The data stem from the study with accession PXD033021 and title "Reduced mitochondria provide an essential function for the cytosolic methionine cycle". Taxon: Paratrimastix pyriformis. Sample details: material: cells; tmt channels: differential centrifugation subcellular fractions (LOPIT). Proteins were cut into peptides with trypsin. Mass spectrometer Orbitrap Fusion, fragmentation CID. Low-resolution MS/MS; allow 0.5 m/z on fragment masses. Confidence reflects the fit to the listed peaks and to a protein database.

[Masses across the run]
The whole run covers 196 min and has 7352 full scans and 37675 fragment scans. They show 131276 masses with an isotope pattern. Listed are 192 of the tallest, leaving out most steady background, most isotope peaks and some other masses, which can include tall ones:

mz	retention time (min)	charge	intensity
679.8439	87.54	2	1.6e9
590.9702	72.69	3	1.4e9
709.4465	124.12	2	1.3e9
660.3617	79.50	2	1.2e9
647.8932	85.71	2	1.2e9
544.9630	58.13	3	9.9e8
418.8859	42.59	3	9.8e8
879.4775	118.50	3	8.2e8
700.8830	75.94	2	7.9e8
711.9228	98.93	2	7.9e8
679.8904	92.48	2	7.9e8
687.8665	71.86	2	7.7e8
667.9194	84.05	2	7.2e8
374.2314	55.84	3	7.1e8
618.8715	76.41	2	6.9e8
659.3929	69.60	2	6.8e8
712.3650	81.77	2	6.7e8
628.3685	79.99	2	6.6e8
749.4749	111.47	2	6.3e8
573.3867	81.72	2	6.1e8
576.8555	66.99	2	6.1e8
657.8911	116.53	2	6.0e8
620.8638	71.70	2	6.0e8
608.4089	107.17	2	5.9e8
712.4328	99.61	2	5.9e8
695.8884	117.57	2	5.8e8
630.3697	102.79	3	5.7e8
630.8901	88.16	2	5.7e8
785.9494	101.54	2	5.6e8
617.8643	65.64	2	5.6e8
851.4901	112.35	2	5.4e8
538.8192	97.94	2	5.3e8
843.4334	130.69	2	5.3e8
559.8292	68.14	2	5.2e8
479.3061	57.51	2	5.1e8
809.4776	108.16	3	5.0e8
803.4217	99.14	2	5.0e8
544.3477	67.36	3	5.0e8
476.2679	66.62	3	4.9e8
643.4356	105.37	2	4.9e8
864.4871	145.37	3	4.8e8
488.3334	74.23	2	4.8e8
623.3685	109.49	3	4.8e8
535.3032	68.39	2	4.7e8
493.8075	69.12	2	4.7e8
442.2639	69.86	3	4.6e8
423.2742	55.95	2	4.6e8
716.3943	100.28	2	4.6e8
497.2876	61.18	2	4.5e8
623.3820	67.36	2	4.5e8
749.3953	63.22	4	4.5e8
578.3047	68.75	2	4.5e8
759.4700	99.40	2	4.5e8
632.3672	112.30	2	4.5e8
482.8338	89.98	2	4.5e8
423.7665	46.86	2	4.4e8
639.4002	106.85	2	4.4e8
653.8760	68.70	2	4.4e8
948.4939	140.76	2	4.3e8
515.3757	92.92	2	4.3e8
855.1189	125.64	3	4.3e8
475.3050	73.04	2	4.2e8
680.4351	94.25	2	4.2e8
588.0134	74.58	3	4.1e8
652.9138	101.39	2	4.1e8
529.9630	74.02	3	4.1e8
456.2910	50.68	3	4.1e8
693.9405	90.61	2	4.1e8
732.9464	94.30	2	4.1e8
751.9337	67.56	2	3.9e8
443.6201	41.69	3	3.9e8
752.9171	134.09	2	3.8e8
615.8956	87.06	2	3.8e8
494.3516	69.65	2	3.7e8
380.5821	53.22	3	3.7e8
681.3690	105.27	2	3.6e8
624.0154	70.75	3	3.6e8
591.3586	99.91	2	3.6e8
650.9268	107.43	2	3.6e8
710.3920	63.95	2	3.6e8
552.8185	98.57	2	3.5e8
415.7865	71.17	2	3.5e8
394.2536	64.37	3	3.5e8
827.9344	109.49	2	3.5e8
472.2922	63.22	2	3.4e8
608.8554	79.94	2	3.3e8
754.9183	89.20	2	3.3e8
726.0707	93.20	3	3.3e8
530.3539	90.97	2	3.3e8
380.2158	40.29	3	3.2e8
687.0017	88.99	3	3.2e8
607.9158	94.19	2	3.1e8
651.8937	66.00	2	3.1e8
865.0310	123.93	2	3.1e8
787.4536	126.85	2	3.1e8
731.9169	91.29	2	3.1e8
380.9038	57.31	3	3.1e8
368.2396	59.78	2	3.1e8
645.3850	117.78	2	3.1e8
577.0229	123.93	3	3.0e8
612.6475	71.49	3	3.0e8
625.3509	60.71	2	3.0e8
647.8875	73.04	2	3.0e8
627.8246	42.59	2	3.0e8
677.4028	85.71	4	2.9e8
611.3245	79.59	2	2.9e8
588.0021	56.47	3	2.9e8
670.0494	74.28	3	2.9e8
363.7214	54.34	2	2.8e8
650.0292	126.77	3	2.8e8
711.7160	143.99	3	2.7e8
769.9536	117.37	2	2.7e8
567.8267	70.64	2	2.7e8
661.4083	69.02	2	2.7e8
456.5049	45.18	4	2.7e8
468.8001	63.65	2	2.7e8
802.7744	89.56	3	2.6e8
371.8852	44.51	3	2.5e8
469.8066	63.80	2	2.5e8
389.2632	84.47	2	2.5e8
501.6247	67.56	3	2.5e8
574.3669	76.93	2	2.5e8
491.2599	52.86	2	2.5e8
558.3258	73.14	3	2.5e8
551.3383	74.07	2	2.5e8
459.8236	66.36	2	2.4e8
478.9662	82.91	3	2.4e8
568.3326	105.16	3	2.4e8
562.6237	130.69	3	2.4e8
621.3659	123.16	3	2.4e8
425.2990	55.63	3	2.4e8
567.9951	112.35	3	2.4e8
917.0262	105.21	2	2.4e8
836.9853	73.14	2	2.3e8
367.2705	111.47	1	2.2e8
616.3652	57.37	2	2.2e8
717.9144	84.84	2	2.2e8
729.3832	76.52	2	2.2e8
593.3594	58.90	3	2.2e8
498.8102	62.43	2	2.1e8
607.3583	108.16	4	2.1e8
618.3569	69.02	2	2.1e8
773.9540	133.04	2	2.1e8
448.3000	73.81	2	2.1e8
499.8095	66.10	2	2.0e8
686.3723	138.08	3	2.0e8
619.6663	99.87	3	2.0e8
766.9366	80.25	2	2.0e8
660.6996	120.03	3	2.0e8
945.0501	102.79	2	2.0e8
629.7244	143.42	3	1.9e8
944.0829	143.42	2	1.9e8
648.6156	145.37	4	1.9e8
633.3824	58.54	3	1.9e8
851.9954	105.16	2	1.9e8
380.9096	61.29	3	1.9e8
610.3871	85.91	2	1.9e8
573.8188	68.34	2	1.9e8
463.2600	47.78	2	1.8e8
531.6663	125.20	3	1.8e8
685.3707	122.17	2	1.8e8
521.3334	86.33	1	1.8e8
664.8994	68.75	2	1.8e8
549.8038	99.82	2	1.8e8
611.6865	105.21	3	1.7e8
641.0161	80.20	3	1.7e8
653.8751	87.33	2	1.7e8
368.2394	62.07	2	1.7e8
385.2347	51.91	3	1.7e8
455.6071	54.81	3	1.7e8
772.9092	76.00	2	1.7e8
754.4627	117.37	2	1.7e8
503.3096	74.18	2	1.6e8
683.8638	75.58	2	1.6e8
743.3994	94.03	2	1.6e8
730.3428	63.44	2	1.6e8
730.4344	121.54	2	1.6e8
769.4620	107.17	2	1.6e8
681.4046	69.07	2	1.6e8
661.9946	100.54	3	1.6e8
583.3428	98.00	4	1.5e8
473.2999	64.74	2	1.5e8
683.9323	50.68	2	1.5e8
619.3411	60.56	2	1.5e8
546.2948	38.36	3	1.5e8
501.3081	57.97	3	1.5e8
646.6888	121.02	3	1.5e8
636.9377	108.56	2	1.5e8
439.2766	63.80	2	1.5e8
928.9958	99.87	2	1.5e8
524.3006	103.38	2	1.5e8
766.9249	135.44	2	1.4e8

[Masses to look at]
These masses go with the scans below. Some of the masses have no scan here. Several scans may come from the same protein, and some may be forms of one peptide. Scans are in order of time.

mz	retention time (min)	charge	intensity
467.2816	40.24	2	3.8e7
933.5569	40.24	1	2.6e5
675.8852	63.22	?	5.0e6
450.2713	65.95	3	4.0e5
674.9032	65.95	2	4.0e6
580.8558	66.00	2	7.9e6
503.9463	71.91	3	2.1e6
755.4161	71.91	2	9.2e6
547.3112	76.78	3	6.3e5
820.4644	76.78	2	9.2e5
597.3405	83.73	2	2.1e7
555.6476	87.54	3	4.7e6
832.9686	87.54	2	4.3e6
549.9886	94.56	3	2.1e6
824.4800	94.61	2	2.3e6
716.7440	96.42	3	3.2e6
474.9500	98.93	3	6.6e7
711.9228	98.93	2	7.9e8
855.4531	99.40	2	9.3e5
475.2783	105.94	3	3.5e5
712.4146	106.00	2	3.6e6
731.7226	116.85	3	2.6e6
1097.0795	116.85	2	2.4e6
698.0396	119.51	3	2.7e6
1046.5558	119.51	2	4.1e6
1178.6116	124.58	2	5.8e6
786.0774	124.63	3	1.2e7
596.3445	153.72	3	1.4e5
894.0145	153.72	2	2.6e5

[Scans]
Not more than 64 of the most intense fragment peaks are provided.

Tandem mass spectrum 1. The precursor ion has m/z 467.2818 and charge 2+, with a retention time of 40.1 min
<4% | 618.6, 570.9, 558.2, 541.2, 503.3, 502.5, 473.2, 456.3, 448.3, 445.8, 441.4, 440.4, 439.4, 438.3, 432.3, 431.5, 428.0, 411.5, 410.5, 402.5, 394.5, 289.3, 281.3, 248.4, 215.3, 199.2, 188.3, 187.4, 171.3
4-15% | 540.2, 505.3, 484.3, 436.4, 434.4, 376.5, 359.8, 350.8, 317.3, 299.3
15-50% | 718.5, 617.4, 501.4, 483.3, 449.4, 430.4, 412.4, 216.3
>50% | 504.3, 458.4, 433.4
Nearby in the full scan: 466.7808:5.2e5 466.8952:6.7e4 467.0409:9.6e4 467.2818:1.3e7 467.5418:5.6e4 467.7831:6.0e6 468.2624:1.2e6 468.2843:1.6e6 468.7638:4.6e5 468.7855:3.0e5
Top candidate: NTTLAGK[TMT6plex], probability 99%
Source protein: Glutamate dehydrogenase (PAPYR_6291, A0ABQ8UHX7)
Explained peaks: 188.3 a2, 199.2 b2-NH3, 216.3 b2, 299.3 b3-H2O, 317.3 b3, 350.8 y5-H2O²⁺, 359.8 y5²⁺, 376.5 y1, 412.4 b4-H2O, 430.4 b4, 431.5 b4 13C, 433.4 y2, 434.4 y2 13C, 458.4 prec-H2O²⁺, 483.3 b5-H2O, 501.4 b5, 502.5 b5 13C, 504.3 y3, 505.3 y3 13C, 540.2 b6-H2O, 617.4 y4, 718.5 y5

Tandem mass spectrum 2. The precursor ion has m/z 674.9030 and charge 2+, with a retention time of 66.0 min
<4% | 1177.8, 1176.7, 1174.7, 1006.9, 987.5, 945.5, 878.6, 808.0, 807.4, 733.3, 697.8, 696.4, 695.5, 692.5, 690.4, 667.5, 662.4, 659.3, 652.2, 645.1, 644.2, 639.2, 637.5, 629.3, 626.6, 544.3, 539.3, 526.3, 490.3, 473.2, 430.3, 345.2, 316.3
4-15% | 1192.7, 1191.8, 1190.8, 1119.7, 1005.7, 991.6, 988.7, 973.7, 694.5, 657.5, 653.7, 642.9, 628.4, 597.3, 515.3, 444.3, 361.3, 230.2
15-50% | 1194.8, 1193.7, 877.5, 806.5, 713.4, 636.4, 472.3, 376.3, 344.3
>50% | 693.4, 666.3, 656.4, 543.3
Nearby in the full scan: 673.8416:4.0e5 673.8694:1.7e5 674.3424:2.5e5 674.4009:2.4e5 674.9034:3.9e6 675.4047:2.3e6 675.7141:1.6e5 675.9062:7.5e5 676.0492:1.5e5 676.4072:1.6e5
Top candidate: [TMT6plex]-NQAIGPYK[TMT6plex], probability 99%
Source protein: Glutamate dehydrogenase (PAPYR_6291, A0ABQ8UHX7)
Explained peaks: 316.3 a1, 344.3 b1, 376.3 y1, 444.3 a2, 472.3 b2, 473.2 b2 13C, 515.3 a3, 526.3 b3-NH3, 539.3 y2, 543.3 b3, 544.3 b3 13C, 628.4 a4, 636.4 y3, 637.5 y3 13C, 656.4 b4, 657.5 b4 13C, 666.3 prec-H2O²⁺, 693.4 y4, 694.5 y4 13C, 696.4 b5-NH3, 713.4 b5, 806.5 y5, 807.4 y5 13C, 877.5 y6, 878.6 y6 13C, 945.5 a7, 973.7 b7, 1005.7 y7

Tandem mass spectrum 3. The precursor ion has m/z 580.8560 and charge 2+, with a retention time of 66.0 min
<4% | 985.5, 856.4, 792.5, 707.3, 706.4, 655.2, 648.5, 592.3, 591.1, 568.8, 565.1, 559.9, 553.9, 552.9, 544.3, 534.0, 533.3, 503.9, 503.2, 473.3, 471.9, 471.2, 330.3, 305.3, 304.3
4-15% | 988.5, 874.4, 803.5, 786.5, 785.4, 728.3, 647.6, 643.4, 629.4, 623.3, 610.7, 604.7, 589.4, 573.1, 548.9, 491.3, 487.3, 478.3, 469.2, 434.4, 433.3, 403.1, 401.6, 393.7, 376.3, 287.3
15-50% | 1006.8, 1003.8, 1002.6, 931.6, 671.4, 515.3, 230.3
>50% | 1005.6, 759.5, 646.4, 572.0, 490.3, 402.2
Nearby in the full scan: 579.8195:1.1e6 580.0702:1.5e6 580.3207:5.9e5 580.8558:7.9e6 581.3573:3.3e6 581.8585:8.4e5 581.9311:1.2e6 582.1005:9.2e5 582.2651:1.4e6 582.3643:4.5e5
Top candidate: [TMT6plex]-GDIGVGGK[TMT6plex], probability 99%
Source protein: Glutamate dehydrogenase (PAPYR_6291, A0ABQ8UHX7)
Explained peaks: 287.3 b1, 376.3 y1, 402.2 b2, 403.1 b2 13C, 433.3 y2, 434.4 y2 13C, 473.3 y3-NH3, 487.3 a3, 490.3 y3, 491.3 y3 13C, 515.3 b3, 544.3 a4, 572.0 prec-H2O²⁺, 589.4 y4, 629.4 y5-NH3, 643.4 a5, 646.4 y5, 671.4 b5, 728.3 b6, 759.5 y6, 785.4 b7, 856.4 y7-H2O, 874.4 y7

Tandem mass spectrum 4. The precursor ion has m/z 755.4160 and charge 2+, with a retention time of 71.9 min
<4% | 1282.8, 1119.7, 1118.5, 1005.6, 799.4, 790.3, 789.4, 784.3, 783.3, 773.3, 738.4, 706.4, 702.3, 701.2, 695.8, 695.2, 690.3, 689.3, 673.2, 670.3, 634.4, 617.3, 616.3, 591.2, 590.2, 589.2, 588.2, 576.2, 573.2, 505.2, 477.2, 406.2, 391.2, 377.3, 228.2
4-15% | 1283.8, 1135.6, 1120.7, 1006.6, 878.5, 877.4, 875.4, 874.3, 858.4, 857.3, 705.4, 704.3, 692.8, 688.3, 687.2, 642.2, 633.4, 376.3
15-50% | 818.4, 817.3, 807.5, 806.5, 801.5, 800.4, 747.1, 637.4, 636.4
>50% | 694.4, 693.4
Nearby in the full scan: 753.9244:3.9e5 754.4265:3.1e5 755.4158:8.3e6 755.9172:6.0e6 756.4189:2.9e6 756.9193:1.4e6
Relative to scan 2, this peptide measures about 161.03 Da heavier. Recurring here: that scan's y1, y3, y4, y5 and y6. Shifted by that mass: that scan's b1 to 505.2 (b4 here), b2 to 633.4 (b5 here), b3 to 704.3 (b6 here), b4 to 817.3 (b7 here), b5 to 874.3 (b8 here).
Top candidate: VQYNQAIGPYK[TMT6plex], probability 99%
Source protein: Glutamate dehydrogenase (PAPYR_6291, A0ABQ8UHX7)
Explained peaks: 376.3 y1, 377.3 y1 13C, 505.2 b4, 616.3 b5-NH3, 633.4 b5, 634.4 b5 13C, 636.4 y3, 642.2 y9²⁺, 687.2 b6-NH3, 693.4 y4, 704.3 b6, 799.4 b7-H2O, 800.4 b7-NH3, 806.5 y5, 817.3 b7, 857.3 b8-NH3, 874.3 b8, 877.4 y6, 1119.7 y8

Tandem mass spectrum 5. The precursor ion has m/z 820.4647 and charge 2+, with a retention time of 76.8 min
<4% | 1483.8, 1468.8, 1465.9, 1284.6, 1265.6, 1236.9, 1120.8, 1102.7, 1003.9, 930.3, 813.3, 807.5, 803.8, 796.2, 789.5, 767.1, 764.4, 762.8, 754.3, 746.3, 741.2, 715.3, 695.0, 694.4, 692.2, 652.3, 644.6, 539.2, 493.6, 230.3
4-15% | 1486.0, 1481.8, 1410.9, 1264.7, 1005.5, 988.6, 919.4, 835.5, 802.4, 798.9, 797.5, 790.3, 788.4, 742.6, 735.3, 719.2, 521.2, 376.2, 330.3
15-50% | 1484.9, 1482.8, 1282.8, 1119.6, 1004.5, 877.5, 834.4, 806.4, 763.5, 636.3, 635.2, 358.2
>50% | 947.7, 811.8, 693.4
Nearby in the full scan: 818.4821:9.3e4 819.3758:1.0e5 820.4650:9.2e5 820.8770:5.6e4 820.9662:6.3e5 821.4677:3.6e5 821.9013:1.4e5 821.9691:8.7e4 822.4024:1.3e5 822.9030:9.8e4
Relative to scan 4, the neutral mass is about 130.10 Da heavier. The peaks in common include scan 4's y1, y3, y4, y5, y6 and y8. Shifted by that mass: that scan's b4 to 635.2 (b3 here), b5 to 763.5 (b4 here), b6 to 834.4 (b5 here), b7 to 947.7 (b6 here), b8 to 1004.5 (b7 here).
Top candidate: [TMT6plex]-QYNQAIGPYK[TMT6plex], probability 99%
Source protein: Glutamate dehydrogenase (PAPYR_6291, A0ABQ8UHX7)
Explained peaks: 330.3 a1, 358.2 b1, 376.2 y1, 521.2 b2, 539.2 y2, 635.2 b3, 636.3 y3, 693.4 y4, 694.4 y4 13C, 735.3 a4, 746.3 b4-NH3, 763.5 b4, 764.4 b4 13C, 788.4 y5-H2O, 806.4 y5, 807.5 y5 13C, 811.8 prec-H2O²⁺, 834.4 b5, 835.5 b5 13C, 877.5 y6, 919.4 a6, 947.7 b6, 988.6 y7-NH3, 1004.5 b7, 1102.7 y8-NH3, 1119.6 y8, 1120.8 y8 13C, 1264.7 b9, 1282.8 y9

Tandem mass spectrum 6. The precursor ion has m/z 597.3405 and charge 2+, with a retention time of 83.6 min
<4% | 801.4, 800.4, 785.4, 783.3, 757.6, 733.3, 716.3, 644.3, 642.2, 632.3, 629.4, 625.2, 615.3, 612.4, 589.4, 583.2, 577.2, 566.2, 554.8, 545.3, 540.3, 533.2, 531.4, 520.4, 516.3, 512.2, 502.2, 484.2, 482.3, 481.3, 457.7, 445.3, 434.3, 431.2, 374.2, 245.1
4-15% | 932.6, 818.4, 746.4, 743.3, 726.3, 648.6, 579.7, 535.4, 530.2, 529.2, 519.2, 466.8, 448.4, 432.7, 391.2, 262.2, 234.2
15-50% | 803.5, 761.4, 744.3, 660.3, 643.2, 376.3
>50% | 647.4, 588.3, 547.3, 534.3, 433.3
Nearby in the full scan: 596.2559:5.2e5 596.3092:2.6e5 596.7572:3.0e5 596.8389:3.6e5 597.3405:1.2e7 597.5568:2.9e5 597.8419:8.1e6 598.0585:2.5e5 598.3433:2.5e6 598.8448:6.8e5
Top candidate: NFEGVLTGK[TMT6plex], probability 99%
Source protein: Glutamate dehydrogenase (PAPYR_6291, A0ABQ8UHX7)
Explained peaks: 234.2 a2, 245.1 b2-NH3, 262.2 b2, 374.2 b3-NH3, 376.3 y1, 391.2 b3, 433.3 y2, 434.3 y2 13C, 448.4 b4, 466.8 y7²⁺, 519.2 a5, 529.2 b5-H2O, 530.2 b5-NH3, 534.3 y3, 535.4 y3 13C, 547.3 b5, 588.3 prec-H2O²⁺, 629.4 y4-H2O, 643.2 b6-NH3, 644.3 b6-NH3 13C, 647.4 y4, 660.3 b6, 744.3 b7-NH3, 761.4 b7, 800.4 b8-H2O, 803.5 y6, 818.4 b8, 932.6 y7

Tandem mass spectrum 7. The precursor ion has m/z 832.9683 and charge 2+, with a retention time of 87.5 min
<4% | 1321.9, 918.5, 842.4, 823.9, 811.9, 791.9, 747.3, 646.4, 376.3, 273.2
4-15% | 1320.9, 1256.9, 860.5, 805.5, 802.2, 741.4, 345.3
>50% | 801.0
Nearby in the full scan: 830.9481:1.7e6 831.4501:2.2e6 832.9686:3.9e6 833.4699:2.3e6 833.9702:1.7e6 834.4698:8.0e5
Top candidate: [TMT6plex]-N[Deamidated]SLTTLPM[Oxidation]GGAK[TMT6plex], probability 90%
Source protein: Glutamate dehydrogenase (PAPYR_6291, A0ABQ8UHX7)
Explained peaks: 345.3 b1, 376.3 y1, 646.4 b4, 805.5 y6, 823.9 prec-H2O²⁺, 842.4 b6-H2O, 860.5 b6, 1320.9 y11, 1321.9 y11 13C

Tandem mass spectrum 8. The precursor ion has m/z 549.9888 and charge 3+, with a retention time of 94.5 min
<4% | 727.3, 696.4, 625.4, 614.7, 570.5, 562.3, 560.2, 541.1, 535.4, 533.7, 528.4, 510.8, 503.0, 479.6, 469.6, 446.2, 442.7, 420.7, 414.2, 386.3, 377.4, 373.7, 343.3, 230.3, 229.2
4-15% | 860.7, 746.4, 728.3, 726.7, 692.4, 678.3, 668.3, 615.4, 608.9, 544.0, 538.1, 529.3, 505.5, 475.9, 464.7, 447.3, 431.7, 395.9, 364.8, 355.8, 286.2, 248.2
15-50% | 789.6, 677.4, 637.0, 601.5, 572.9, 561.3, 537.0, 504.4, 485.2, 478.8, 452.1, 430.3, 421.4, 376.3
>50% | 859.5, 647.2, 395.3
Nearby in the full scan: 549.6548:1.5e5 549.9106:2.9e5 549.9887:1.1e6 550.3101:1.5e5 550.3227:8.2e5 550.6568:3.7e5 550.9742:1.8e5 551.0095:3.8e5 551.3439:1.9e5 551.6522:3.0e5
Top candidate: [TMT6plex]-NSLTTLPMGGAK[TMT6plex], probability 99%
Source protein: Glutamate dehydrogenase (PAPYR_6291, A0ABQ8UHX7)
Explained peaks: 376.3 y1, 377.4 y1 13C, 395.3 y6²⁺, 414.2 b2-NH3, 421.4 b6-H2O²⁺, 430.3 b6²⁺ or y2-NH3, 447.3 y2, 452.1 y7²⁺, 478.8 b7²⁺, 504.4 y3, 505.5 y3 13C, 561.3 y4, 562.3 y4 13C, 572.9 b9²⁺, 601.5 b10²⁺, 637.0 b11²⁺, 692.4 y5, 746.4 b5, 789.6 y6, 859.5 b6, 860.7 b6 13C

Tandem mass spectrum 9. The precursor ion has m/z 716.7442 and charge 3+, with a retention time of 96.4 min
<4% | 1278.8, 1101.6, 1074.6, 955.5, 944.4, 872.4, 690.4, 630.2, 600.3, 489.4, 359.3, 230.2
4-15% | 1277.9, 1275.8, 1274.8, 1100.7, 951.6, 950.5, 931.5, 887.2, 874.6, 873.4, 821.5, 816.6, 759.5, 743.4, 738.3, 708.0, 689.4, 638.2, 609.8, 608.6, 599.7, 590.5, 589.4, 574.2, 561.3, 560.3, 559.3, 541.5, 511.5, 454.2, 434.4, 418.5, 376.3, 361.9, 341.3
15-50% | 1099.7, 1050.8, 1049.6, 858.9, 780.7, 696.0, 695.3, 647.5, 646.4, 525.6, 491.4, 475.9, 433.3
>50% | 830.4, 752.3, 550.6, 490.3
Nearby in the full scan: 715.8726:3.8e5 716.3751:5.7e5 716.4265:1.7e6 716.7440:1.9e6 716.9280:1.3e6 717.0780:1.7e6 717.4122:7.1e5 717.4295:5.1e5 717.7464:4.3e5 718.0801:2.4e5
Against scan 3, the neutral mass is about 987.51 Da heavier. The peaks in common include scan 3's y1, y2, y3, y4, y5, y6 and y7. Moved by the same mass: that scan's b1 to 1274.8 (b11 here).
Top candidate: [TMT6plex]-HIGANIDVPAGDIGVGGK[TMT6plex], probability 99%
Source protein: Glutamate dehydrogenase (PAPYR_6291, A0ABQ8UHX7)
Explained peaks: 359.3 y1-NH3, 361.9 b5²⁺, 376.3 y1, 418.5 b6²⁺, 433.3 y2, 434.4 y2 13C, 475.9 b7²⁺, 490.3 y3, 491.4 y3 13C, 525.6 b8²⁺, 550.6 y10²⁺, 589.4 y4, 609.8 b10²⁺, 646.4 y5, 647.5 y5 13C, 695.3 b12²⁺, 752.3 b13²⁺, 759.5 y6, 780.7 b14²⁺, 830.4 b15²⁺, 858.9 b16²⁺, 874.6 y7, 887.2 b17²⁺, 931.5 y8, 950.5 b7, 951.6 b7 13C, 1049.6 b8, 1050.8 b8 13C, 1099.7 y10, 1100.7 y10 13C, 1274.8 b11

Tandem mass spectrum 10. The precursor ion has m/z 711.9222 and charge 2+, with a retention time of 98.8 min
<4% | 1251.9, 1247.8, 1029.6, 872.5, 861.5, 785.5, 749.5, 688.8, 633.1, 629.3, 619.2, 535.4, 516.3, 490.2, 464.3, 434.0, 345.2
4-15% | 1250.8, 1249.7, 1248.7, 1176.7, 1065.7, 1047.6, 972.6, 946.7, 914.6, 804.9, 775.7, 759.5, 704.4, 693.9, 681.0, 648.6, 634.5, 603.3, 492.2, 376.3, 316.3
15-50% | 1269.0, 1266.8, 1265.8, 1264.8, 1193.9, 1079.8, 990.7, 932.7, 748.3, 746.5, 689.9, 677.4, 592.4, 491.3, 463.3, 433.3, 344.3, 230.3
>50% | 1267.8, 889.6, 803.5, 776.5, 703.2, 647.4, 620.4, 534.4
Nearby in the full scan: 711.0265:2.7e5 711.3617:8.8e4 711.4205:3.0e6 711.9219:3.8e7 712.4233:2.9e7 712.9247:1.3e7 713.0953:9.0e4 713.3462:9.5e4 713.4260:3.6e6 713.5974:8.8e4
Compared with scan 6, this peptide measures about 229.16 Da heavier. Shared peaks include that scan's y1, y2, y3, y4, y6 and y7. Moved by the same mass: that scan's b2 to 491.3, b3 to 620.4, b4 to 677.4, b5 to 776.5, b6 to 889.6.
Top candidate: [TMT6plex]-NFEGVLTGK[TMT6plex], probability 99%
Source protein: Glutamate dehydrogenase (PAPYR_6291, A0ABQ8UHX7)
Explained peaks: 316.3 a1, 344.3 b1, 376.3 y1, 433.3 y2, 463.3 a2, 491.3 b2, 492.2 b2 13C, 516.3 y3-H2O, 534.4 y3, 535.4 y3 13C, 592.4 a3, 603.3 b3-NH3, 620.4 b3, 647.4 y4, 677.4 b4, 703.2 prec-H2O²⁺, 746.5 y5, 759.5 b5-NH3, 776.5 b5, 785.5 y6-H2O, 803.5 y6, 861.5 a6, 872.5 b6-NH3, 889.6 b6, 914.6 y7-H2O, 932.7 y7, 972.6 b7-H2O, 990.7 b7, 1029.6 b8-H2O, 1047.6 b8, 1079.8 y8

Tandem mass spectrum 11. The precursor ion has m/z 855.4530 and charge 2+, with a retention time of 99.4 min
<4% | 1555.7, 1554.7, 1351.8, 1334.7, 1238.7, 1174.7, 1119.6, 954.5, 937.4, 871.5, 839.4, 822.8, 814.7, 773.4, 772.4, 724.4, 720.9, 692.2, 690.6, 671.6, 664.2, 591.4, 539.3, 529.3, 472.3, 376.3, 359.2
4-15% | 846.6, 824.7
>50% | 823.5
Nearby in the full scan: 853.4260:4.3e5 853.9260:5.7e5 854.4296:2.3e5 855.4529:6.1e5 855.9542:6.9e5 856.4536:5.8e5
Top candidate: [TMT6plex]-EIGYM[Oxidation]FGQYK[TMT6plex], probability 90%
Source protein: Glutamate dehydrogenase (PAPYR_6291, A0ABQ8UHX7)
Explained peaks: 472.3 b2, 529.3 b3, 539.3 y2, 724.4 y4, 839.4 b5, 846.6 prec-H2O²⁺, 1238.7 y8

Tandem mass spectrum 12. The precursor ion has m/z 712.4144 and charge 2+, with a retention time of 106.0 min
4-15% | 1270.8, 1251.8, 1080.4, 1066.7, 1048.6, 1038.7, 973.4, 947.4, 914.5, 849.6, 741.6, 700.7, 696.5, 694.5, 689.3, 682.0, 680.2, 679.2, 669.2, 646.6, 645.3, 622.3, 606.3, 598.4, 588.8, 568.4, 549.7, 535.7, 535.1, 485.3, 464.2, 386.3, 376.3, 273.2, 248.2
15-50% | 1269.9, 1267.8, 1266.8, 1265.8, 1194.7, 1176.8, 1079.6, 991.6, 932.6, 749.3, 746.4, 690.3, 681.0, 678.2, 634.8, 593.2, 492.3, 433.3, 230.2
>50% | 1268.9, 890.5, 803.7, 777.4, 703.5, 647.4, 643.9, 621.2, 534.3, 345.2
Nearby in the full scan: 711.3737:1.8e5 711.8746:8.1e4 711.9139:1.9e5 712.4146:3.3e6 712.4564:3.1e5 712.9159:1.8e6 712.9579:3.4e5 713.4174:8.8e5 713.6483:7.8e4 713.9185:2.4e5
Compared with scan 10, this peptide measures about 0.98 Da heavier. The peaks in common include that scan's y1, y2, y3, y4, y5, y6, y7 and y8.
Top candidate: [TMT6plex]-N[Deamidated]FEGVLTGK[TMT6plex], probability 99%
Source protein: Glutamate dehydrogenase (PAPYR_6291, A0ABQ8UHX7)
Explained peaks: 345.2 b1, 376.3 y1, 433.3 y2, 464.2 a2, 492.3 b2, 534.3 y3, 593.2 a3, 621.2 b3, 622.3 b3 13C, 647.4 y4, 678.2 b4, 679.2 b4 13C, 703.5 prec-H2O²⁺, 746.4 y5, 777.4 b5, 803.7 y6, 890.5 b6, 914.5 y7-H2O, 932.6 y7, 991.6 b7, 1048.6 b8, 1079.6 y8, 1080.4 y8 13C

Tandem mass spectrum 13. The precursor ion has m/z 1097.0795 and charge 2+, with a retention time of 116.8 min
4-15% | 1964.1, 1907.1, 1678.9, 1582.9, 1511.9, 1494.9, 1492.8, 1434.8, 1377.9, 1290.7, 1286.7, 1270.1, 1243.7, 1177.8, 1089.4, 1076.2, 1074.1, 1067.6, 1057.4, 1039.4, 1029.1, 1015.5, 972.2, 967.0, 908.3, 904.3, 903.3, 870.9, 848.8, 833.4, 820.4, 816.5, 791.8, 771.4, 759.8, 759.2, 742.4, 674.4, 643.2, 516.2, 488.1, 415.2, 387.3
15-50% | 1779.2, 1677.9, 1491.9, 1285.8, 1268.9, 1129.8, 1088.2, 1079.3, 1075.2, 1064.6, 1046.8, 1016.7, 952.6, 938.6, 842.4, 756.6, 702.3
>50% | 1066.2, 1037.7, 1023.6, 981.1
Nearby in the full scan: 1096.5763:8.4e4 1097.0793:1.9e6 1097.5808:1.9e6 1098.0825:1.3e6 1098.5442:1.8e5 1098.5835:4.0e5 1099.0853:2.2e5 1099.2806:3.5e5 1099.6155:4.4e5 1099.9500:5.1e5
Top candidate: [TMT6plex]-GQTWGGSLIRPEATGYGLT, probability 99%
Source protein: Glutamate dehydrogenase (PAPYR_6291, A0ABQ8UHX7)
Explained peaks: 387.3 a2, 415.2 b2, 516.2 b3, 674.4 a4, 702.3 b4, 742.4 b5-NH3, 756.6 b12²⁺, 816.5 b6, 870.9 b15²⁺, 903.3 b7, 904.3 b7 13C, 908.3 y9, 952.6 b16²⁺, 981.1 b17²⁺, 1016.7 b8, 1037.7 b18²⁺, 1064.6 y10, 1088.2 prec-H2O²⁺, 1129.8 b9, 1177.8 y11, 1268.9 b10-NH3, 1270.1 b10-NH3 13C, 1285.8 b10, 1286.7 b10 13C, 1290.7 y12, 1377.9 y13, 1434.8 y14, 1491.9 y15, 1492.8 y15 13C, 1494.9 b12-NH3, 1511.9 b12, 1582.9 b13, 1677.9 y16, 1678.9 y16 13C, 1779.2 y17, 1907.1 y18

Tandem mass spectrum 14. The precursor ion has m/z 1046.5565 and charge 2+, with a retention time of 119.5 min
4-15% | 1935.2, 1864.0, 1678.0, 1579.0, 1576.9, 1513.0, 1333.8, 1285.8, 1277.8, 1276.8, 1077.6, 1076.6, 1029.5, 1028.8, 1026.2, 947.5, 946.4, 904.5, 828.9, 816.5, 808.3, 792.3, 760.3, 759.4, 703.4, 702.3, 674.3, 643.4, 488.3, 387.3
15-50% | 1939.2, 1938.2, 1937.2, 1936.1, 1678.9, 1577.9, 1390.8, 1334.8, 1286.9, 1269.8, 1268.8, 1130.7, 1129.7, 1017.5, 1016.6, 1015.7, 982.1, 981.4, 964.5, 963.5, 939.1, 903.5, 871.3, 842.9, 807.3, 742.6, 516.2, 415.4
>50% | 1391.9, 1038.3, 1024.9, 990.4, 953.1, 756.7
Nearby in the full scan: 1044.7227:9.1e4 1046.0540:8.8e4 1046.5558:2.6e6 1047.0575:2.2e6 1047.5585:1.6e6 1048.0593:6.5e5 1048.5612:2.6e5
Relative to scan 13, this peptide measures about 101.05 Da lighter. Shared peaks include scan 13's b6, b7, b8, b9, b10, b12²⁺, b15²⁺ and b17²⁺. Moved by the same mass: scan 13's y10 to 963.5 (y9 here), y11 to 1076.6 (y10 here), y13 to 1276.8 (y12 here), y14 to 1333.8 (y13 here), y15 to 1390.8 (y14 here).
Top candidate: [TMT6plex]-GQTWGGSLIRPEATGYGL, probability 99%
Source protein: Glutamate dehydrogenase (PAPYR_6291, A0ABQ8UHX7)
Explained peaks: 387.3 a2, 415.4 b2, 488.3 a3, 643.4 b10²⁺, 702.3 b4, 742.6 b5-NH3, 756.7 b12²⁺, 759.4 b5, 760.3 b5 13C, 816.5 b6, 871.3 b15²⁺, 903.5 b7, 904.5 b7 13C, 963.5 y9, 964.5 y9 13C, 981.4 b17²⁺, 1016.6 b8, 1076.6 y10, 1129.7 b9, 1130.7 b9 13C, 1268.8 b10-NH3, 1276.8 y12, 1277.8 y12 13C, 1285.8 b10, 1333.8 y13, 1390.8 y14, 1576.9 y15, 1678.0 y16

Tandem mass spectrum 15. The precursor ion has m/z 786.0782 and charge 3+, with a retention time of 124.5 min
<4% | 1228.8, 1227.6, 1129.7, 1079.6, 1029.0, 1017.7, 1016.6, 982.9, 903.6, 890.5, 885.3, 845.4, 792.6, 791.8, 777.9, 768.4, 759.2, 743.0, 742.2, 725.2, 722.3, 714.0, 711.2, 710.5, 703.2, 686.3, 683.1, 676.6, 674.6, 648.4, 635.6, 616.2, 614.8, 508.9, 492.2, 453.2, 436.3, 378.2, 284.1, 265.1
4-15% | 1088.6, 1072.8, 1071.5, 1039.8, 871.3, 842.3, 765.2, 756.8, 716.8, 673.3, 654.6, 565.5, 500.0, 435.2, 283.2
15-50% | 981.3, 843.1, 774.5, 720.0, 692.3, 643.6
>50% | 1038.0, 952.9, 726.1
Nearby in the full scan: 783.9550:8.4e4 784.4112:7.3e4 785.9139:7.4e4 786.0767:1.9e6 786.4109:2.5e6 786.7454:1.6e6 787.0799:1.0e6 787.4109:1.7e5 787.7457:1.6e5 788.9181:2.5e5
Compared with scan 13, the neutral mass is about 163.07 Da heavier. The peaks in common include that scan's b12²⁺, b15²⁺, b16²⁺, b17²⁺ and b18²⁺. Moved by the same mass: scan 13's y9 to 1071.5 (y10 here), y10 to 1227.6 (y11 here).
Top candidate: [TMT6plex]-GQTWGGSLIRPEATGYGLTY, probability 99%
Source protein: Glutamate dehydrogenase (PAPYR_6291, A0ABQ8UHX7)
Explained peaks: 283.2 y2, 435.2 y4-H2O, 436.3 y4-H2O 13C, 453.2 y4, 643.6 b10²⁺, 673.3 y6, 692.3 b11²⁺, 756.8 b12²⁺, 774.5 y7, 871.3 b15²⁺, 952.9 b16²⁺, 981.3 b17²⁺, 1038.0 b18²⁺, 1071.5 y10, 1227.6 y11

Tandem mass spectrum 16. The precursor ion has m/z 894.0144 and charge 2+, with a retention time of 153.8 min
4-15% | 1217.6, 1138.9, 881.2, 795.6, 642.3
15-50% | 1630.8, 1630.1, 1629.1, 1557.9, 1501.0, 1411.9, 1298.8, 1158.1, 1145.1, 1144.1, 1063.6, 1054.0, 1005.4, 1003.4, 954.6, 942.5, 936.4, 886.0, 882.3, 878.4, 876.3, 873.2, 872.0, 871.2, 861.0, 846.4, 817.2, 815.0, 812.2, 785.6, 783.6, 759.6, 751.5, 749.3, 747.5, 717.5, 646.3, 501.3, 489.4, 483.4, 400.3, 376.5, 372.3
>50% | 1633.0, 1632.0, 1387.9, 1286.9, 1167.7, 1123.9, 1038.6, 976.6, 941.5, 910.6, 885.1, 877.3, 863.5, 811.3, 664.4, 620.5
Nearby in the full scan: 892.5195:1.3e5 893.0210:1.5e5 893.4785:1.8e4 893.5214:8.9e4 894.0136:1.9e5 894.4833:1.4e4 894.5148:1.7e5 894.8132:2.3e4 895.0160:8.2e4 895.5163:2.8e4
Top candidate: [TMT6plex]-GLTYFVQEMLK[TMT6plex], probability 99%
Source protein: Glutamate dehydrogenase (PAPYR_6291, A0ABQ8UHX7)
Explained peaks: 372.3 a2, 376.5 y1, 400.3 b2, 483.4 b3-H2O, 489.4 y2, 501.3 b3, 620.5 y3, 646.3 b4-H2O, 664.4 b4, 749.3 y4, 783.6 a5, 811.3 b5, 812.2 b5 13C, 877.3 y5, 878.4 y5 13C, 885.1 prec-H2O²⁺, 910.6 b6, 976.6 y6, 1038.6 b7, 1123.9 y7, 1167.7 b8, 1286.9 y8, 1298.8 b9, 1387.9 y9, 1411.9 b10, 1501.0 y10

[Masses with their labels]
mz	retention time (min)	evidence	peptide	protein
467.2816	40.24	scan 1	NTTLAGK[TMT6plex]	Glutamate dehydrogenase (A0ABQ8UHX7)
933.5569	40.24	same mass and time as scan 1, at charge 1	NTTLAGK[TMT6plex]	Glutamate dehydrogenase (A0ABQ8UHX7)
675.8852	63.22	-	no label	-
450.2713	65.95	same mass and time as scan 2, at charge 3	[TMT6plex]-NQAIGPYK[TMT6plex]	Glutamate dehydrogenase (A0ABQ8UHX7)
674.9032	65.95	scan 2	[TMT6plex]-NQAIGPYK[TMT6plex]	Glutamate dehydrogenase (A0ABQ8UHX7)
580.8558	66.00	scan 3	[TMT6plex]-GDIGVGGK[TMT6plex]	Glutamate dehydrogenase (A0ABQ8UHX7)
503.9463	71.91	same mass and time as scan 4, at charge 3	VQYNQAIGPYK[TMT6plex]	Glutamate dehydrogenase (A0ABQ8UHX7)
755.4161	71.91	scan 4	VQYNQAIGPYK[TMT6plex]	Glutamate dehydrogenase (A0ABQ8UHX7)
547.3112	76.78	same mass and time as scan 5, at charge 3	[TMT6plex]-QYNQAIGPYK[TMT6plex]	Glutamate dehydrogenase (A0ABQ8UHX7)
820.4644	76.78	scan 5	[TMT6plex]-QYNQAIGPYK[TMT6plex]	Glutamate dehydrogenase (A0ABQ8UHX7)
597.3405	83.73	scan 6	NFEGVLTGK[TMT6plex]	Glutamate dehydrogenase (A0ABQ8UHX7)
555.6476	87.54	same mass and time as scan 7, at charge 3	[TMT6plex]-N[Deamidated]SLTTLPM[Oxidation]GGAK[TMT6plex]	Glutamate dehydrogenase (A0ABQ8UHX7)
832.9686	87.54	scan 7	[TMT6plex]-N[Deamidated]SLTTLPM[Oxidation]GGAK[TMT6plex]	Glutamate dehydrogenase (A0ABQ8UHX7)
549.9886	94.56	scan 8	[TMT6plex]-NSLTTLPMGGAK[TMT6plex]	Glutamate dehydrogenase (A0ABQ8UHX7)
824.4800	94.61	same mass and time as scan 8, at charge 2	[TMT6plex]-NSLTTLPMGGAK[TMT6plex]	Glutamate dehydrogenase (A0ABQ8UHX7)
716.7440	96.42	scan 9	[TMT6plex]-HIGANIDVPAGDIGVGGK[TMT6plex]	Glutamate dehydrogenase (A0ABQ8UHX7)
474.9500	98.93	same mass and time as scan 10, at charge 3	[TMT6plex]-NFEGVLTGK[TMT6plex]	Glutamate dehydrogenase (A0ABQ8UHX7)
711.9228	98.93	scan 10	[TMT6plex]-NFEGVLTGK[TMT6plex]	Glutamate dehydrogenase (A0ABQ8UHX7)
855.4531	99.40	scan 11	[TMT6plex]-EIGYM[Oxidation]FGQYK[TMT6plex]	Glutamate dehydrogenase (A0ABQ8UHX7)
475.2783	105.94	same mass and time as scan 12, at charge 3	[TMT6plex]-N[Deamidated]FEGVLTGK[TMT6plex]	Glutamate dehydrogenase (A0ABQ8UHX7)
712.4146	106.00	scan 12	[TMT6plex]-N[Deamidated]FEGVLTGK[TMT6plex]	Glutamate dehydrogenase (A0ABQ8UHX7)
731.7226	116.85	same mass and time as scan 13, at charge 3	[TMT6plex]-GQTWGGSLIRPEATGYGLT	Glutamate dehydrogenase (A0ABQ8UHX7)
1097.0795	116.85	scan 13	[TMT6plex]-GQTWGGSLIRPEATGYGLT	Glutamate dehydrogenase (A0ABQ8UHX7)
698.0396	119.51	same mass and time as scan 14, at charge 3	[TMT6plex]-GQTWGGSLIRPEATGYGL	Glutamate dehydrogenase (A0ABQ8UHX7)
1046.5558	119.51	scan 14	[TMT6plex]-GQTWGGSLIRPEATGYGL	Glutamate dehydrogenase (A0ABQ8UHX7)
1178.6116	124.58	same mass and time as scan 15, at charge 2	[TMT6plex]-GQTWGGSLIRPEATGYGLTY	Glutamate dehydrogenase (A0ABQ8UHX7)
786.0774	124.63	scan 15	[TMT6plex]-GQTWGGSLIRPEATGYGLTY	Glutamate dehydrogenase (A0ABQ8UHX7)
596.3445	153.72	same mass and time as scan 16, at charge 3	[TMT6plex]-GLTYFVQEMLK[TMT6plex]	Glutamate dehydrogenase (A0ABQ8UHX7)
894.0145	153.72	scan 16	[TMT6plex]-GLTYFVQEMLK[TMT6plex]	Glutamate dehydrogenase (A0ABQ8UHX7)

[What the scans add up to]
- Scans 1, 2, 3, 4, 5, 6, 7, 8, 9, 10, 11, 12, 13, 14, 15 and 16: 13 peptides of Glutamate dehydrogenase (PAPYR_6291, A0ABQ8UHX7). These scans cover residues 80-90, 115-126, 155-182, 187-222 and 225-231 of its 447 residues.